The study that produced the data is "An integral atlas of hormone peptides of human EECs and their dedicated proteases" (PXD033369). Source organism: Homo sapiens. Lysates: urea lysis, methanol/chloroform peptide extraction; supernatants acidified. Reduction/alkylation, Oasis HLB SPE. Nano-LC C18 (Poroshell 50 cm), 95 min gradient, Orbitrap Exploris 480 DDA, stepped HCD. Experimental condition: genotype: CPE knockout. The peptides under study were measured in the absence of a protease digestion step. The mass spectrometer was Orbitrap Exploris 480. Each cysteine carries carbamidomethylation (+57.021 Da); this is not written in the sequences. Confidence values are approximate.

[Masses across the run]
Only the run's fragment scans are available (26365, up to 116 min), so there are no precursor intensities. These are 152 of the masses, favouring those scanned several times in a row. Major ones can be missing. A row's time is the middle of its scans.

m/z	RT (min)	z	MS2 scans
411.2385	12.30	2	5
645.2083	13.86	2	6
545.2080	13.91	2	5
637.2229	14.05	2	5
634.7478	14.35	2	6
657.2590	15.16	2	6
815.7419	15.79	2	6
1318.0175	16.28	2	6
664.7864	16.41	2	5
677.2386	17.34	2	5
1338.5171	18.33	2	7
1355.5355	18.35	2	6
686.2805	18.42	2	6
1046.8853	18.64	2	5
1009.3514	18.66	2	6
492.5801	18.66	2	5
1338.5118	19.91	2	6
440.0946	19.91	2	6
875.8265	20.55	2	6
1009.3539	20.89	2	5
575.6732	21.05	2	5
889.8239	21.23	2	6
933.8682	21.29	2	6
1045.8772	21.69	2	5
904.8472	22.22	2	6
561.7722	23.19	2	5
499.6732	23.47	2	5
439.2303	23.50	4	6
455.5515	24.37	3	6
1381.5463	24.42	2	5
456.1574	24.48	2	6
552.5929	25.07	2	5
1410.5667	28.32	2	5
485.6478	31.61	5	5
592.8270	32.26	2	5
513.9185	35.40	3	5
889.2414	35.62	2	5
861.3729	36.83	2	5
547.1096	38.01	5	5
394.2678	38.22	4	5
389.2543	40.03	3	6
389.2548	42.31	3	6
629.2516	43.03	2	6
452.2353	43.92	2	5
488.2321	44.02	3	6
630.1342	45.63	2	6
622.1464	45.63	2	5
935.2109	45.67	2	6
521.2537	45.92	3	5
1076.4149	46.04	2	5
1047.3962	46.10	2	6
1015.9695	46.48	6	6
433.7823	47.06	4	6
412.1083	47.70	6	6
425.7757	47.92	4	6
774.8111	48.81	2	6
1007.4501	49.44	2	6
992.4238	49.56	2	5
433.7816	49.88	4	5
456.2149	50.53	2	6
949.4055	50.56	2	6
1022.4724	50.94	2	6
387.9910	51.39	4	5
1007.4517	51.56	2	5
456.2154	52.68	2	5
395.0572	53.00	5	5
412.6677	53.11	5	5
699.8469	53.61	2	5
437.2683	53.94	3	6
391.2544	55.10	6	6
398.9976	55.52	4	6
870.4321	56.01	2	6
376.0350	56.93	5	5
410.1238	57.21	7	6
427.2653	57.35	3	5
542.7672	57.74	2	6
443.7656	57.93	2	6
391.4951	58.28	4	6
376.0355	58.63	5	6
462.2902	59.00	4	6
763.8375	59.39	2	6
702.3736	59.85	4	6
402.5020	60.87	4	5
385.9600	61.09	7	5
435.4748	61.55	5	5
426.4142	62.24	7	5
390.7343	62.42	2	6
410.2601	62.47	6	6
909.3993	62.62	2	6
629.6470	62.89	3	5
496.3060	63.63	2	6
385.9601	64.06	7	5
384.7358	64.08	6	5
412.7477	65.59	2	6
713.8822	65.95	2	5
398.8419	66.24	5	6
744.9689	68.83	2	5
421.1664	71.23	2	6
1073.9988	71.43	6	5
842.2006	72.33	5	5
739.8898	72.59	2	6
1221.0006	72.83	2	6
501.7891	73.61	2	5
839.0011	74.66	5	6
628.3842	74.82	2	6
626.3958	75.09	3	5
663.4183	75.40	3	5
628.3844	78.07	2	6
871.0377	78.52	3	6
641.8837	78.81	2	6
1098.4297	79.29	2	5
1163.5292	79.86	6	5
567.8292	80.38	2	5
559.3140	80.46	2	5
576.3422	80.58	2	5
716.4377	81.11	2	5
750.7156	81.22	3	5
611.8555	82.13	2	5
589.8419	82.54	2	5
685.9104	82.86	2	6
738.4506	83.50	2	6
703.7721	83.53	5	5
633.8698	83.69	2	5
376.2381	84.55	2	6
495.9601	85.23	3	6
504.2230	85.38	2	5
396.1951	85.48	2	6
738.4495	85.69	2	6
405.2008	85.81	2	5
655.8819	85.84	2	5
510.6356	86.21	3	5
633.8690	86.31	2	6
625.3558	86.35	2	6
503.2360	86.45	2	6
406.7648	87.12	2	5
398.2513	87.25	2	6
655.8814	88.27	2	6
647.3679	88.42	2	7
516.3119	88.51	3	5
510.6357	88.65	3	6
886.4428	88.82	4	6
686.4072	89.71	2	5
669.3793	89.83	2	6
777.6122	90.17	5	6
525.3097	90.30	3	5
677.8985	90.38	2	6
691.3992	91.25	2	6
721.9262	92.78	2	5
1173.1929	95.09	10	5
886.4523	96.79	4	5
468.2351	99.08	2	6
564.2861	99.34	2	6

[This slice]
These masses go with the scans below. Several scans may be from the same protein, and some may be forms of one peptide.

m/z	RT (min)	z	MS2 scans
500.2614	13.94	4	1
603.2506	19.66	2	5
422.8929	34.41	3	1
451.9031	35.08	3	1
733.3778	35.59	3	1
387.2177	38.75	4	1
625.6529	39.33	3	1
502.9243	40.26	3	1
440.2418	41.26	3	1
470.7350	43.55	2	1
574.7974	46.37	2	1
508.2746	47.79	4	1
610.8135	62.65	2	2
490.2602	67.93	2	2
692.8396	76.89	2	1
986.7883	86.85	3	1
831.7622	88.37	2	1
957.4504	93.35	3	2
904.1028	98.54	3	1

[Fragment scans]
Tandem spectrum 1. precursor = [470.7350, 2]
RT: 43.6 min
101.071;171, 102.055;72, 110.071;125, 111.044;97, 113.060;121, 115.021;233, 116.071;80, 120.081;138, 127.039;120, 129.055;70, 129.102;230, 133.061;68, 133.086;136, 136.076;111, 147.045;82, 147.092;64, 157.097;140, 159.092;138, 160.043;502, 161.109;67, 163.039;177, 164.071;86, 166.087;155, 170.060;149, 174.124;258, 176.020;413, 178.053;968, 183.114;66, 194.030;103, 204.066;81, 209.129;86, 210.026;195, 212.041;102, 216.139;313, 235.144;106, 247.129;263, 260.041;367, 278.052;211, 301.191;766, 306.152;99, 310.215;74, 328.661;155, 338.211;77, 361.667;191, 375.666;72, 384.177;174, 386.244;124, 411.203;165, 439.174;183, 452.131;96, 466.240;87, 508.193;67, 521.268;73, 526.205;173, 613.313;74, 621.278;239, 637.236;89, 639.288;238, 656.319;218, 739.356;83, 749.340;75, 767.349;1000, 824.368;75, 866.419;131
First choice: DWHSLQVG-(-0.98)
ID confidence: high, 99%
Ions assigned: {"Q immonium": 101.07, "H immonium": 110.07, "W immonium": 159.09, "y2": 174.12, "b6-NH3²⁺": 375.67, "b6²⁺": 384.18, "b3": 439.17, "internal HSLQ": 466.24, "b4-H2O": 508.19, "b4": 526.21, "b5-H2O": 621.28, "b5": 639.29, "a6": 739.36, "b6-H2O": 749.34, "b6": 767.35, "b7": 866.42}

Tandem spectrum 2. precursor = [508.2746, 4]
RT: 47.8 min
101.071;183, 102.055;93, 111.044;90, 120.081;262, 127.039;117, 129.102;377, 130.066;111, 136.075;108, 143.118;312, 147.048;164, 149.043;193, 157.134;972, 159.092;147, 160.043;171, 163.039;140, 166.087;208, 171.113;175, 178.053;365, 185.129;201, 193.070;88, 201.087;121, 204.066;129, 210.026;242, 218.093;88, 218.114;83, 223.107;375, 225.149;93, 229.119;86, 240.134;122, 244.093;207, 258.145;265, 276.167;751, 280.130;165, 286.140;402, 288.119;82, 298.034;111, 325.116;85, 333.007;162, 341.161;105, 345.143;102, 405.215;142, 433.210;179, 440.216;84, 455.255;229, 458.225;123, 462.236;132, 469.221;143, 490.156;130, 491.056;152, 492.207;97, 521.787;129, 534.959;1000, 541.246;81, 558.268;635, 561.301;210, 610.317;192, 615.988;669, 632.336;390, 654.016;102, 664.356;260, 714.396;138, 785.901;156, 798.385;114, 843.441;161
First choice: AIQDPRLFAEEKAVADTR
ID confidence: fairly high, 90%
Ions assigned: {"Q immonium": 101.07, "E immonium": 102.06, "F immonium": 120.08, "a2": 157.13, "b2": 185.13, "y4-NH3²⁺": 223.11, "y2": 276.17, "internal VAD": 286.14, "internal ADT": 288.12, "internal AEEK": 458.23, "y4": 462.24, "y14³⁺": 534.96, "y5": 561.30, "y16³⁺": 615.99, "y6": 632.34, "internal PRLFAE": 714.40}

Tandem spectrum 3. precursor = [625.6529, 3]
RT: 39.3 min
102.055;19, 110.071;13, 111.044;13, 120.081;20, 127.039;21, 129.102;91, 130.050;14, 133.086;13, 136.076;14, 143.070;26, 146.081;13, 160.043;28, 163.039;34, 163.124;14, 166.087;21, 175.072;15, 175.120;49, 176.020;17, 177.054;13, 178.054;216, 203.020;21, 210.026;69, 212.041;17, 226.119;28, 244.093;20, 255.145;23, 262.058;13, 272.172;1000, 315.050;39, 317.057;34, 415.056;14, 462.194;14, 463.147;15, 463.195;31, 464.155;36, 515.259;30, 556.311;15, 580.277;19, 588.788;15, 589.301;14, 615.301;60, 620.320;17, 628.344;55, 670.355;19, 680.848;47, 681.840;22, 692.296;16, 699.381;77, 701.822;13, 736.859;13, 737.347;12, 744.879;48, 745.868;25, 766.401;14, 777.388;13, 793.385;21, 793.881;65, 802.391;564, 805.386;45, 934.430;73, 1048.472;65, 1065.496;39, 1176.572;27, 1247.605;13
First choice: DSGFREIENKAIQDPR
ID confidence: high, 99%
Ions assigned: {"E immonium": 102.06, "F immonium": 120.08, "a2": 175.07, "y1": 175.12, "internal EN": 244.09, "y2-NH3": 255.15, "y2": 272.17, "y4": 515.26, "b10-NH3²⁺": 580.28, "b10²⁺": 588.79, "b11-H2O²⁺": 615.30, "y5": 628.34, "b12²⁺": 680.85, "b6": 692.30, "y6": 699.38, "b13²⁺": 744.88, "a7": 777.39, "b14-H2O²⁺": 793.39, "b14-NH3²⁺": 793.88, "b14²⁺": 802.39, "b7": 805.39, "b8": 934.43, "b9": 1048.47, "b10": 1176.57, "b11": 1247.61}

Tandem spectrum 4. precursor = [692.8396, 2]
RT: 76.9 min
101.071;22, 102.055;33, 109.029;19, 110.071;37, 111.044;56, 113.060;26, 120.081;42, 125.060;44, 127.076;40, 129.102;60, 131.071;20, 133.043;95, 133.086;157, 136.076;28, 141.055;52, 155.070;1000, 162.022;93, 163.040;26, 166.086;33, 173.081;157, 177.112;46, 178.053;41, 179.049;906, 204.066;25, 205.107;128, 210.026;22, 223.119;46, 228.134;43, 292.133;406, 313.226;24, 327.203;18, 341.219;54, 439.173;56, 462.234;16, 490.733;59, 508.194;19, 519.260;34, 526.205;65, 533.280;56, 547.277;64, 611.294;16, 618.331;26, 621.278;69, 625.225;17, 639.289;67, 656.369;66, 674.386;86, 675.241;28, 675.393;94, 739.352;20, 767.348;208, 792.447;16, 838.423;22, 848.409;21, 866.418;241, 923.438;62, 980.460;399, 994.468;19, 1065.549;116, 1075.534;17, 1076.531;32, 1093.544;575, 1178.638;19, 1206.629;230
Relative to scan 1, the neutral mass is about 444.21 Da heavier. Shared peaks include that scan's b3, b4, b5, b6 and b7. Shifted by that mass: that scan's y2 to 618.33 (y6 here).
First choice: DWHSLQVGGLIC
ID confidence: high, 99%
Ions assigned: {"Q immonium": 101.07, "H immonium": 110.07, "C(cam) immonium": 133.04, "y1": 179.05, "internal QV": 228.13, "y2": 292.13, "internal VGGL": 327.20, "internal LQV": 341.22, "b3": 439.17, "y4": 462.23, "b9²⁺": 490.73, "b4-H2O": 508.19, "y5": 519.26, "b4": 526.21, "y10-H2O²⁺": 533.28, "b10²⁺": 547.28, "a5": 611.29, "y6": 618.33, "b5-H2O": 621.28, "b5": 639.29, "a6": 739.35, "b6": 767.35, "a7": 838.42, "b7-H2O": 848.41, "b7": 866.42, "b8": 923.44, "b9": 980.46, "y10-H2O": 1065.55, "b10-H2O": 1075.53, "b10": 1093.54, "a11": 1178.64, "b11": 1206.63}

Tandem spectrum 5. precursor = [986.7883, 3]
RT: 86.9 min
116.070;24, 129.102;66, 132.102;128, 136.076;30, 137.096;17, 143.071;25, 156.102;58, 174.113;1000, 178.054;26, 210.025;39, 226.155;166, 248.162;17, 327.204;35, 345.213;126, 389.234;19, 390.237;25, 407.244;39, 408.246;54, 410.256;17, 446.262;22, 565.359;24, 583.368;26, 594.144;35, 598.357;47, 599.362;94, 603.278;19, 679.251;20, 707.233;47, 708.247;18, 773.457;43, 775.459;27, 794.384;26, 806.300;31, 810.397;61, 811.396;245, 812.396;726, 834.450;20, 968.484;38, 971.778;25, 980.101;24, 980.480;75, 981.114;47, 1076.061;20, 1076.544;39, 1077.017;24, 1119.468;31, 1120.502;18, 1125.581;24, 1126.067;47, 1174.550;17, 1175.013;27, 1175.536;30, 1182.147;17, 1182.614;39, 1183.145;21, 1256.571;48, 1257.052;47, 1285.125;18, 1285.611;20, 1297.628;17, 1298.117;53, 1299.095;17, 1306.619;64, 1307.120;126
First choice: unidentified

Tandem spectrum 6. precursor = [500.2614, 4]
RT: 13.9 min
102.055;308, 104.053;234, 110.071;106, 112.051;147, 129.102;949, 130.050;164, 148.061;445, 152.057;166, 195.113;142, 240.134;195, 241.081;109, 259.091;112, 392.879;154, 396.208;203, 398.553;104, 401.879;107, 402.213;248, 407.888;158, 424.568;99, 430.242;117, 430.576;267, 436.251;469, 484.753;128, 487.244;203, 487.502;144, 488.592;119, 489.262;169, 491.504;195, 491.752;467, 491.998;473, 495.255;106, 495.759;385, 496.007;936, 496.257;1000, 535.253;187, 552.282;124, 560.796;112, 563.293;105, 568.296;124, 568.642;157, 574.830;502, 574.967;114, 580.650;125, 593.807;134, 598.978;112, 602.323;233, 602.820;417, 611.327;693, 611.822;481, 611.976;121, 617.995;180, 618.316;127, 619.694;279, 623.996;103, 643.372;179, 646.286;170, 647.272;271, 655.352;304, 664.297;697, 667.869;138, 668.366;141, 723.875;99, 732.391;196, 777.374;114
First choice: KEKGKYKEETIEKMQE
ID confidence: fairly high, 90%
Ions assigned: {"E immonium": 102.06, "M immonium": 104.05, "y1-H2O": 130.05, "y1": 148.06, "b2-H2O": 240.13, "y2-NH3": 259.09, "b10³⁺": 407.89, "b12³⁺": 488.59, "parent-H2O⁴⁺": 495.76, "parent-NH3⁴⁺": 496.01, "parent-NH3⁴⁺ iso1": 496.26, "y4": 535.25, "b9-NH3²⁺": 552.28, "b9²⁺": 560.80, "b14³⁺": 574.97, "b10-H2O²⁺": 602.32, "b10-NH3²⁺": 602.82, "b10²⁺": 611.33, "y5-H2O": 646.29, "y5-NH3": 647.27, "y5": 664.30, "b11²⁺": 667.87, "b11²⁺ iso1": 668.37, "b12-NH3²⁺": 723.88, "b12²⁺": 732.39, "y6": 777.37}

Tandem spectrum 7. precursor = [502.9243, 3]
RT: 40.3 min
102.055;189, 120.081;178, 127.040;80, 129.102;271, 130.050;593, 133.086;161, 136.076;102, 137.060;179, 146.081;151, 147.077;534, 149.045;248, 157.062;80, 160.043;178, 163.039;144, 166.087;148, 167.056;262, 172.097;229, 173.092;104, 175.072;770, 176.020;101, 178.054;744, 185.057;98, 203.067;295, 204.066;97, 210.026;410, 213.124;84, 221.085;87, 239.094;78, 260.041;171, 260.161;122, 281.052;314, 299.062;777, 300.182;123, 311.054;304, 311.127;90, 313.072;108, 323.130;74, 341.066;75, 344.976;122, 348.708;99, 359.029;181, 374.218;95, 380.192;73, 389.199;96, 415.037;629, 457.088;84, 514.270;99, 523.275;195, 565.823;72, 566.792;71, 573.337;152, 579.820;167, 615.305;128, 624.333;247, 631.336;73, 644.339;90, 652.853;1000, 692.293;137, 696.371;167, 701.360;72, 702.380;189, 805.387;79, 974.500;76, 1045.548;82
Compared with scan 3, this peptide measures about 368.19 Da lighter. The peaks in common include that scan's b7. Moved by the same mass: that scan's y4 to 147.08 (y1 here), y5 to 260.16 (y2 here).
First choice: DSGFREIENKAIQ
ID confidence: high, 99%
Ions assigned: {"E immonium": 102.06, "F immonium": 120.08, "y1-NH3": 130.05, "y1": 147.08, "a2": 175.07, "b2-H2O": 185.06, "b2": 203.07, "y2": 260.16, "y5": 573.34, "b11-H2O²⁺": 615.31, "y11-NH3²⁺": 644.34, "y11²⁺": 652.85, "y12²⁺": 696.37, "y6": 702.38, "b7": 805.39}

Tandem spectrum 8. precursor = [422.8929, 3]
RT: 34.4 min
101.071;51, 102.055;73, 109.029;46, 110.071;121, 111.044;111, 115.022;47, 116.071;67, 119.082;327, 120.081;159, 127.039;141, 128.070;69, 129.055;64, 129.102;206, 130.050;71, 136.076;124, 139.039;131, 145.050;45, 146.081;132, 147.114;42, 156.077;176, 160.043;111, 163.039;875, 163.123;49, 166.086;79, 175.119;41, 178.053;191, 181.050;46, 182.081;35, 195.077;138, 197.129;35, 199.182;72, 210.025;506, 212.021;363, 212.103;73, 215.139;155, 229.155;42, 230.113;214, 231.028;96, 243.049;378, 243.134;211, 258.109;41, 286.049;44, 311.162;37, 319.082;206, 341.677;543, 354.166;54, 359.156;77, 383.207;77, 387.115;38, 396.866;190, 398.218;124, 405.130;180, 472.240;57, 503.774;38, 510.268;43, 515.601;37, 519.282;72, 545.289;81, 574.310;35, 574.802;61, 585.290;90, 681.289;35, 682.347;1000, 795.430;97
First choice: TQEIIPCRIH
ID confidence: high, 99%
Ions assigned: {"Q immonium": 101.07, "E immonium": 102.06, "H immonium": 110.07, "y1": 156.08, "b2-H2O": 212.10, "b2": 230.11, "y5²⁺": 341.68, "b3": 359.16, "y6²⁺": 398.22, "b4": 472.24, "y8²⁺": 519.28, "y9-H2O²⁺": 574.31, "y9-NH3²⁺": 574.80, "y4": 585.29, "y5": 682.35, "y6": 795.43}

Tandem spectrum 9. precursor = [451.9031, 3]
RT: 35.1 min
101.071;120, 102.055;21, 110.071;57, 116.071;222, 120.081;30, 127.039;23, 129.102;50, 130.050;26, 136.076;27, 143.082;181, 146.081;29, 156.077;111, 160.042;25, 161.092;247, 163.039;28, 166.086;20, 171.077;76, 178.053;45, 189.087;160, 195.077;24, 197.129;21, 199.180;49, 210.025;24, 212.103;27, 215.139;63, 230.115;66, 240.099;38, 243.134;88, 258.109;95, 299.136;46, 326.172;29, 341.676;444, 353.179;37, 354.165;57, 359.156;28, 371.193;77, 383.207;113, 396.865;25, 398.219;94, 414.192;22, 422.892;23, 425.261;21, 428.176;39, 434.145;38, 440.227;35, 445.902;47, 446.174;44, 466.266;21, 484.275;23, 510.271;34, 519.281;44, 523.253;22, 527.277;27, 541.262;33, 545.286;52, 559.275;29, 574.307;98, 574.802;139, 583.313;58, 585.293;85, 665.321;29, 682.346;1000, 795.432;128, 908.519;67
Compared with scan 8, the neutral mass is about 87.03 Da heavier. Shared peaks include scan 8's y1, y4, y5, y5²⁺, y6, y6²⁺ and y8²⁺. Shifted by that mass: that scan's b4 to 559.28 (b5 here).
First choice: STQEIIPCRIH
ID confidence: high, 99%
Ions assigned: {"Q immonium": 101.07, "E immonium": 102.06, "H immonium": 110.07, "y1": 156.08, "a2": 161.09, "b2-H2O": 171.08, "b2": 189.09, "internal TQ-H2O": 212.10, "internal EI-CO": 215.14, "internal TQ": 230.12, "internal QE-H2O": 240.10, "internal EI": 243.13, "internal QE": 258.11, "b3-H2O": 299.14, "y5²⁺": 341.68, "internal QEI-H2O": 353.18, "internal TQE": 359.16, "internal QEI": 371.19, "y6²⁺": 398.22, "internal PCR": 414.19, "y10³⁺": 422.89, "y3": 425.26, "b4-H2O": 428.18, "parent-H2O³⁺": 445.90, "internal QEII": 484.28, "y8-H2O²⁺": 510.27, "y8²⁺": 519.28, "internal IPCR": 527.28, "b5-H2O": 541.26, "b5": 559.28, "y9-H2O²⁺": 574.31, "y9-NH3²⁺": 574.80, "y9²⁺": 583.31, "y4": 585.29, "y5-NH3": 665.32, "y5": 682.35, "y6": 795.43, "y7": 908.52}

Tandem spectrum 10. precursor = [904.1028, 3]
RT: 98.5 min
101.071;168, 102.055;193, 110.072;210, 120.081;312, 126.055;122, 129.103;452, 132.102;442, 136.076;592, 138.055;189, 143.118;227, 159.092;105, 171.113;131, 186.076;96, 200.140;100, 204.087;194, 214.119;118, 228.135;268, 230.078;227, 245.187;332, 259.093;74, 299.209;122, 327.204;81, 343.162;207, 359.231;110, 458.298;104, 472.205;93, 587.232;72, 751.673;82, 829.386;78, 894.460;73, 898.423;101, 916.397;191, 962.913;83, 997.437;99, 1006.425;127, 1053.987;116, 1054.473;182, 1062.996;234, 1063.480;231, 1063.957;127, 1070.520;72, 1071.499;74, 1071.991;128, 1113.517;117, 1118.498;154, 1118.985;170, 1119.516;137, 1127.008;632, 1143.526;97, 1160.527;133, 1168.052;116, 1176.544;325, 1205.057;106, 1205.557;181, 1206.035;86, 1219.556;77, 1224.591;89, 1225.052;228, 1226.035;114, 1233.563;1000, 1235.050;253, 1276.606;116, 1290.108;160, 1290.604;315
First choice: NDLEDKNSPFYYDWHSLQVGGLI
ID confidence: high, 99%
Ions assigned: {"Q immonium": 101.07, "E immonium": 102.06, "H immonium": 110.07, "F immonium": 120.08, "y1": 132.10, "Y immonium": 136.08, "internal GL-CO": 143.12, "W immonium": 159.09, "internal GL": 171.11, "internal QV-CO": 200.14, "internal VGG": 214.12, "internal QV": 228.14, "b2": 230.08, "y2": 245.19, "internal VGGL": 327.20, "b3": 343.16, "y4": 359.23, "y5": 458.30, "b4": 472.21, "b5": 587.23, "parent-NH3³⁺": 898.42, "b8": 916.40, "b15²⁺": 962.91, "b16-H2O²⁺": 997.44, "b16²⁺": 1006.43, "b18-NH3²⁺": 1118.50, "b18²⁺": 1127.01, "b10": 1160.53, "b19²⁺": 1176.54, "b20²⁺": 1205.06, "b20²⁺ iso1": 1205.56, "b21-NH3²⁺": 1225.05, "b21²⁺": 1233.56, "b22²⁺": 1290.11, "b22²⁺ iso1": 1290.60}

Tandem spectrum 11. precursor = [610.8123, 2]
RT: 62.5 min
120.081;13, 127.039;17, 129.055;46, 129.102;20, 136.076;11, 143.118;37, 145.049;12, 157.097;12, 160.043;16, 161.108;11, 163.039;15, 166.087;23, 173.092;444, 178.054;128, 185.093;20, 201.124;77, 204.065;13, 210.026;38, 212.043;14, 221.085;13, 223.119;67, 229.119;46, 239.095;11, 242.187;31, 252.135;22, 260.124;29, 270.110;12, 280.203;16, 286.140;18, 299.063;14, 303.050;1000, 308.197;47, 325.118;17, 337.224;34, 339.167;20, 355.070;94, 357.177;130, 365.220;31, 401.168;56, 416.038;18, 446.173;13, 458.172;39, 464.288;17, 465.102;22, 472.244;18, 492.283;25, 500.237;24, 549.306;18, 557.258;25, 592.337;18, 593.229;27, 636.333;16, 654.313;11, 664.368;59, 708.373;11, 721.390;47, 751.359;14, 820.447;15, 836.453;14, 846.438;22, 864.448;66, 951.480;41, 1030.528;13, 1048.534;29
First choice: DLGDVGPPIPSPG
ID confidence: high, 99%
Ions assigned: {"y2": 173.09, "a2": 201.12, "b2": 229.12, "internal GPP": 252.14, "y3": 260.12, "b3": 286.14, "internal PPI": 308.20, "y4-H2O": 339.17, "y4": 357.18, "internal GPPI": 365.22, "b4": 401.17, "a5": 472.24, "internal PPIPS": 492.28, "b5": 500.24, "y6-H2O": 549.31, "b6": 557.26, "b7": 654.31, "y7": 664.37, "y8": 721.39, "b8": 751.36, "a9": 836.45, "b9-H2O": 846.44, "b9": 864.45, "b11-H2O": 1030.53, "b11": 1048.53}

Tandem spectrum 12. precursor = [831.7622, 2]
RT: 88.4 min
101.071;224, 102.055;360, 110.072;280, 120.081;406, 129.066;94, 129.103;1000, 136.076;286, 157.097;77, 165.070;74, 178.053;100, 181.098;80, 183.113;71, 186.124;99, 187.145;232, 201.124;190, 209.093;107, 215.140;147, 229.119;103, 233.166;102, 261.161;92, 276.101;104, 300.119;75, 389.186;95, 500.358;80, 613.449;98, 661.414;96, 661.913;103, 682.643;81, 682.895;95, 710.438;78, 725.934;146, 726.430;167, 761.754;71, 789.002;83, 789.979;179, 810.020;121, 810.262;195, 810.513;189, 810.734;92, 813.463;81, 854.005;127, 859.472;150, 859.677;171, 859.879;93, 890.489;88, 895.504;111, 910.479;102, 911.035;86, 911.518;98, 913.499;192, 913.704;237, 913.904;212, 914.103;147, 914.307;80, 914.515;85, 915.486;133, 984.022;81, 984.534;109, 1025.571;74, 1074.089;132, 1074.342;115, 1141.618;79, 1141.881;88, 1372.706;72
First choice: no reliable match

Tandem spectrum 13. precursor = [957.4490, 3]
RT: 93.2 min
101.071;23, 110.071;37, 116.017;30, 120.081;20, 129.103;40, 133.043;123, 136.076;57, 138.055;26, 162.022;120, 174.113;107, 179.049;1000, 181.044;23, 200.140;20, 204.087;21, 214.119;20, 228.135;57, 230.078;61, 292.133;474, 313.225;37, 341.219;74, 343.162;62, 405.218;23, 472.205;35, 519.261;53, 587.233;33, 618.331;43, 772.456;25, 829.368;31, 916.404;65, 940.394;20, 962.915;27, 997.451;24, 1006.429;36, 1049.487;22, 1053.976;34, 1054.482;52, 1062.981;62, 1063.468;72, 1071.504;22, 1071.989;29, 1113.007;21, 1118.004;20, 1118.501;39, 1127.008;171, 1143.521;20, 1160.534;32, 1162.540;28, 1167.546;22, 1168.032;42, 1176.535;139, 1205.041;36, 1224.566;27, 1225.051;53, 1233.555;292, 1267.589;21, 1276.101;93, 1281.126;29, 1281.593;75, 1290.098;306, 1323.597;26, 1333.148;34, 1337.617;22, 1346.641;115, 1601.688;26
Against scan 10, the neutral mass is about 160.04 Da heavier. Shared peaks include that scan's b10, b15²⁺, b16²⁺, b18²⁺, b19²⁺, b20²⁺, b21²⁺ and b22²⁺. Moved by the same mass: scan 10's y1 to 292.13 (y2 here), y2 to 405.22 (y3 here), y4 to 519.26 (y5 here), y5 to 618.33 (y6 here).
First choice: NDLEDKNSPFYYDWHSLQVGGLIC
ID confidence: fairly high, 90%
Ions assigned: {"Q immonium": 101.07, "H immonium": 110.07, "F immonium": 120.08, "C(cam) immonium": 133.04, "Y immonium": 136.08, "y1": 179.05, "internal QV-CO": 200.14, "internal VGG": 214.12, "internal QV": 228.14, "b2": 230.08, "y2": 292.13, "internal LQV": 341.22, "b3": 343.16, "y3": 405.22, "b4": 472.21, "y5": 519.26, "b5": 587.23, "y6": 618.33, "b7": 829.37, "b8": 916.40, "b15²⁺": 962.92, "b16²⁺": 1006.43, "b17-H2O²⁺": 1053.98, "b17-H2O²⁺ iso1": 1054.48, "b17²⁺": 1062.98, "b18-H2O²⁺": 1118.00, "b18-H2O²⁺ iso1": 1118.50, "b18²⁺": 1127.01, "b10": 1160.53, "b19-NH3²⁺": 1168.03, "b19²⁺": 1176.54, "b20²⁺": 1205.04, "b21-NH3²⁺": 1225.05, "b21²⁺": 1233.56, "b22-NH3²⁺": 1281.59, "b22²⁺": 1290.10, "b11": 1323.60, "b23²⁺": 1346.64, "b13": 1601.69}

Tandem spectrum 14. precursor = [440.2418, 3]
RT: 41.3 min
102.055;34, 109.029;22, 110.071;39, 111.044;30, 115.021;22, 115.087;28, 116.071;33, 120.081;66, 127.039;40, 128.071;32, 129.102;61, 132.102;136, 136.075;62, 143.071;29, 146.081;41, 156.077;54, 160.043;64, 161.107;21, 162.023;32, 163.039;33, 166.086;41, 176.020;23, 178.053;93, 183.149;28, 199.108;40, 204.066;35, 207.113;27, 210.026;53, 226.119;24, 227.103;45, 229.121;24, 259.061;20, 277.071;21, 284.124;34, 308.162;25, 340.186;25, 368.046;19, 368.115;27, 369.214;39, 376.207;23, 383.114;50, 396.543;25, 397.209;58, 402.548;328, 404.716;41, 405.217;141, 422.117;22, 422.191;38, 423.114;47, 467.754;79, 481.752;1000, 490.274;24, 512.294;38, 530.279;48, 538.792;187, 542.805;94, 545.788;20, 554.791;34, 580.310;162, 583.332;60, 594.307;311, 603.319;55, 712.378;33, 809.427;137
First choice: LPEGLPEASRLH
ID confidence: high, 99%
Ions assigned: {"E immonium": 102.06, "H immonium": 110.07, "y1": 156.08, "a2": 183.15, "internal PE-CO": 199.11, "internal PE": 227.10, "internal PEG": 284.12, "b3": 340.19, "a4": 369.21, "b4": 397.21, "y11³⁺": 402.55, "y7²⁺": 405.22, "y9-NH3²⁺": 481.75, "y9²⁺": 490.27, "y4": 512.29, "y10-H2O²⁺": 545.79, "y10²⁺": 554.79, "y5": 583.33, "y11-H2O²⁺": 594.31, "y11²⁺": 603.32, "y6": 712.38, "y7": 809.43}

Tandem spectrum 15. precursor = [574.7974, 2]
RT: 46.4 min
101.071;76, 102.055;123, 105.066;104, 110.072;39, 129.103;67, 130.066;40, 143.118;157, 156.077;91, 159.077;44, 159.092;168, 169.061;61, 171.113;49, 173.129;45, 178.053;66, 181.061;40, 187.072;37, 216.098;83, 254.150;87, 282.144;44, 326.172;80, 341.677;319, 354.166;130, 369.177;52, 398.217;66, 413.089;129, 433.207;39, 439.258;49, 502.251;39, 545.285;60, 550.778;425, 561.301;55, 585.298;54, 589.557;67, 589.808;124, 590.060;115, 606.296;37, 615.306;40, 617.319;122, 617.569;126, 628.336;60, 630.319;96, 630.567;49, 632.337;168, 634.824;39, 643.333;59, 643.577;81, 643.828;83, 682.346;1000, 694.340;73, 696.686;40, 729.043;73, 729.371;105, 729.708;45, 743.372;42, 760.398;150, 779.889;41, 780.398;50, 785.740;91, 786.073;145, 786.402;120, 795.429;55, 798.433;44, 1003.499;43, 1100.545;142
Relative to scan 8, this peptide measures about 118.08 Da lighter. Recurring here: scan 8's y1, y4, y5, y5²⁺, y6 and y6²⁺. Moved by the same mass: that scan's b4 to 354.17 (b3 here).
First choice: (-17.03)-QEIIPCRIH
ID confidence: fairly high, 95%
Ions assigned: {"Q immonium": 101.07, "E immonium": 102.06, "H immonium": 110.07, "y1": 156.08, "a3": 326.17, "y5²⁺": 341.68, "b3": 354.17, "y6²⁺": 398.22, "y4": 585.30, "y5": 682.35, "y6": 795.43}

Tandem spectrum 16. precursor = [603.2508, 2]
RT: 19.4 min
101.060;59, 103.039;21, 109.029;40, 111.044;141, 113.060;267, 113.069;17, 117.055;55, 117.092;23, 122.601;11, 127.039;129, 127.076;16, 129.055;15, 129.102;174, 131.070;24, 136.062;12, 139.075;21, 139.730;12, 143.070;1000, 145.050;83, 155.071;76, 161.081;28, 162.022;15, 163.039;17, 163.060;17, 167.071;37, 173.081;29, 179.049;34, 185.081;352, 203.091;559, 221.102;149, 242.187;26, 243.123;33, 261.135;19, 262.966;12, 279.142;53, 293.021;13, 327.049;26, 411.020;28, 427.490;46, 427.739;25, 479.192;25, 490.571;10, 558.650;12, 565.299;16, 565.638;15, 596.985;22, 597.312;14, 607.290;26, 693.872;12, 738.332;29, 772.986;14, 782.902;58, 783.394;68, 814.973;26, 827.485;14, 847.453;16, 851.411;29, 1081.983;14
First choice: unknown

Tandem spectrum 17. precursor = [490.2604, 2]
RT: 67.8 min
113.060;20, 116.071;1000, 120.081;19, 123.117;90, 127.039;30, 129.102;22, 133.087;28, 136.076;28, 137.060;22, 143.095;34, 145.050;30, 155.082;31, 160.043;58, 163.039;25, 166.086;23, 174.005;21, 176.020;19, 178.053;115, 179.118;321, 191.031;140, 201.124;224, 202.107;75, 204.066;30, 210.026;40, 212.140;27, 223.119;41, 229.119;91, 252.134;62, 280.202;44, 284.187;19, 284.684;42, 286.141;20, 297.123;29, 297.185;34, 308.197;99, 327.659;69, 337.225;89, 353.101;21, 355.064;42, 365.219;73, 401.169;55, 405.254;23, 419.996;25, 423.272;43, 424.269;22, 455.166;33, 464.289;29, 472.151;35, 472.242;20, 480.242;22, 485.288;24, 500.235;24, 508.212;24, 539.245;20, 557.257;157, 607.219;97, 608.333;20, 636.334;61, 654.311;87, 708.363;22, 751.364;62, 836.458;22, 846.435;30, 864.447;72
Compared with scan 11, the neutral mass is about 241.10 Da lighter. The peaks in common include that scan's b2, b3, b4, b5, b6, b7, b8 and b9. Shifted by that mass: scan 11's y4 to 116.07 (y1 here).
First choice: DLGDVGPPIP
ID confidence: high, 99%
Ions assigned: {"y1": 116.07, "internal GP": 155.08, "a2": 201.12, "b2": 229.12, "internal GPP": 252.13, "b3": 286.14, "y3-H2O": 308.20, "internal GPPI": 365.22, "b4": 401.17, "a5": 472.24, "b5": 500.24, "b6-H2O": 539.25, "b6": 557.26, "b7": 654.31, "b8": 751.36, "a9": 836.46, "b9-H2O": 846.44, "b9": 864.45}

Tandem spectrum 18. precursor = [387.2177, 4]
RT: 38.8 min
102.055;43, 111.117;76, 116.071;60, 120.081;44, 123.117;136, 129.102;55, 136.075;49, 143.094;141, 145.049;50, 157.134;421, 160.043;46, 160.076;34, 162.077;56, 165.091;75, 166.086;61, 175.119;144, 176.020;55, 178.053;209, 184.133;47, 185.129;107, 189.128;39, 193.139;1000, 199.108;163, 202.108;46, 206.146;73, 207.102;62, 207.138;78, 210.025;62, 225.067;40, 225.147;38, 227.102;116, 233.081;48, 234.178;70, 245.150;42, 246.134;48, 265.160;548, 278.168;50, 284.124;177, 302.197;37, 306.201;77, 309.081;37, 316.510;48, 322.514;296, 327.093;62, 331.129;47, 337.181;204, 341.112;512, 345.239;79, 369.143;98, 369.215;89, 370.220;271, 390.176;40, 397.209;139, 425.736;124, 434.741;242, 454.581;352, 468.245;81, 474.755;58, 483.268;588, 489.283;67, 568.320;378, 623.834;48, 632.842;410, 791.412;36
First choice: ALPEGLPEASRLHR
ID confidence: high, 99%
Ions assigned: {"E immonium": 102.06, "a2": 157.13, "y1": 175.12, "b2": 185.13, "internal PEG": 284.12, "y8³⁺": 322.51, "y6²⁺": 370.22, "internal LPEG": 397.21, "y7-H2O²⁺": 425.74, "y7²⁺": 434.74, "y12³⁺": 454.58, "b5": 468.25, "y8-NH3²⁺": 474.76, "y8²⁺": 483.27, "y10²⁺": 568.32, "y11-H2O²⁺": 623.83, "y11²⁺": 632.84}

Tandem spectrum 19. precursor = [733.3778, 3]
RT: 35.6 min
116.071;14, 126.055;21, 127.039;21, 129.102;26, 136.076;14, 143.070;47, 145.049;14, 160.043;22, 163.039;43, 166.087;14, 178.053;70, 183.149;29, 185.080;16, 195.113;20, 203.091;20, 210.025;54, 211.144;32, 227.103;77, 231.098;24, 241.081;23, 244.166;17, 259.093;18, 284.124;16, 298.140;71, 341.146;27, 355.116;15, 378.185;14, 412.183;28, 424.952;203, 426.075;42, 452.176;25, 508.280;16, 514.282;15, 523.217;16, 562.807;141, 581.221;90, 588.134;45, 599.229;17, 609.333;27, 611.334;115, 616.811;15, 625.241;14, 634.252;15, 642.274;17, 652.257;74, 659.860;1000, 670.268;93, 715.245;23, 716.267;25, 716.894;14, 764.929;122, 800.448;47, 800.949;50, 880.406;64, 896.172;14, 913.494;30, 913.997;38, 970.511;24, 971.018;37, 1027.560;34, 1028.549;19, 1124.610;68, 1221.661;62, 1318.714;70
First choice: EEGGPEAPIPPPPQPREKVSS
ID confidence: fairly high, 90%
Ions assigned: {"internal PI-CO": 183.15, "internal PP": 195.11, "internal PI": 211.14, "internal PE": 227.10, "a2": 231.10, "b2-H2O": 241.08, "b2": 259.09, "internal GPE": 284.12, "internal PEA": 298.14, "internal EGGP": 341.15, "b5-H2O": 452.18, "internal PEAPI": 508.28, "y9²⁺": 514.28, "y10²⁺": 562.81, "b6-H2O": 581.22, "b6": 599.23, "y11²⁺": 611.33, "a7": 642.27, "b7-H2O": 652.26, "y12²⁺": 659.86, "b7": 670.27, "y14²⁺": 764.93, "y15²⁺": 800.45, "y15²⁺ iso1": 800.95, "b9": 880.41, "y17²⁺": 913.49, "y17²⁺ iso1": 914.00, "y19²⁺": 970.51, "y19²⁺ iso1": 971.02, "y9": 1027.56, "y10": 1124.61, "y11": 1221.66, "y12": 1318.71}

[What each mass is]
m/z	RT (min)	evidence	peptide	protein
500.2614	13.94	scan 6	KEKGKYKEETIEKMQE	RPL26
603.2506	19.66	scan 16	unlabelled	-
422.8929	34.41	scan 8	TQEIIPCRIH	RARRES1
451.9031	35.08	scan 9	STQEIIPCRIH	RARRES1
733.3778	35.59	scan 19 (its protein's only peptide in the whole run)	EEGGPEAPIPPPPQPREKVSS	ZYX (rests on one peptide)
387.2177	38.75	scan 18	ALPEGLPEASRLHR	GDF15
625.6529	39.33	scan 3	DSGFREIENKAIQDPR	PIGR
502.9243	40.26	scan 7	DSGFREIENKAIQ	PIGR
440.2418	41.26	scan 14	LPEGLPEASRLH	GDF15
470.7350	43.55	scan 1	DWHSLQVG-(-0.98)	FXYD3
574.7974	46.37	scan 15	(-17.03)-QEIIPCRIH	RARRES1
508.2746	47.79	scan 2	AIQDPRLFAEEKAVADTR	PIGR
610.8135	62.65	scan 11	DLGDVGPPIPSPG	OLFM4
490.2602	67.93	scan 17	DLGDVGPPIP	OLFM4
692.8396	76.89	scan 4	DWHSLQVGGLIC	FXYD3
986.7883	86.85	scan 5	unlabelled	-
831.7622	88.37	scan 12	unlabelled	-
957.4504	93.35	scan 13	NDLEDKNSPFYYDWHSLQVGGLIC	FXYD3
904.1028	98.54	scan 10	NDLEDKNSPFYYDWHSLQVGGLI	FXYD3

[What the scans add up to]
- Scans 1, 4, 10 and 13: 4 peptides of FXYD domain-containing ion transport regulator 3 (FXYD3, Q14802). These scans cover residues 21-44 of its 87 residues.
- Scans 2, 3 and 7: 3 peptides of Polymeric immunoglobulin receptor (PIGR, P01833). These scans cover residues 588-615 of its 764 residues.
- Scans 8, 9 and 15: 3 peptides of Retinoic acid receptor responder protein 1 (RARRES1, P49788). These scans cover residues 243-253 of its 294 residues.
- Scans 11 and 17: 2 peptides of Olfactomedin-4 (OLFM4, Q6UX06). These scans cover residues 21-33 of its 510 residues.
- Scans 14 and 18: 2 peptides of Growth/differentiation factor 15 (GDF15, Q99988). These scans cover residues 109-122 of its 308 residues.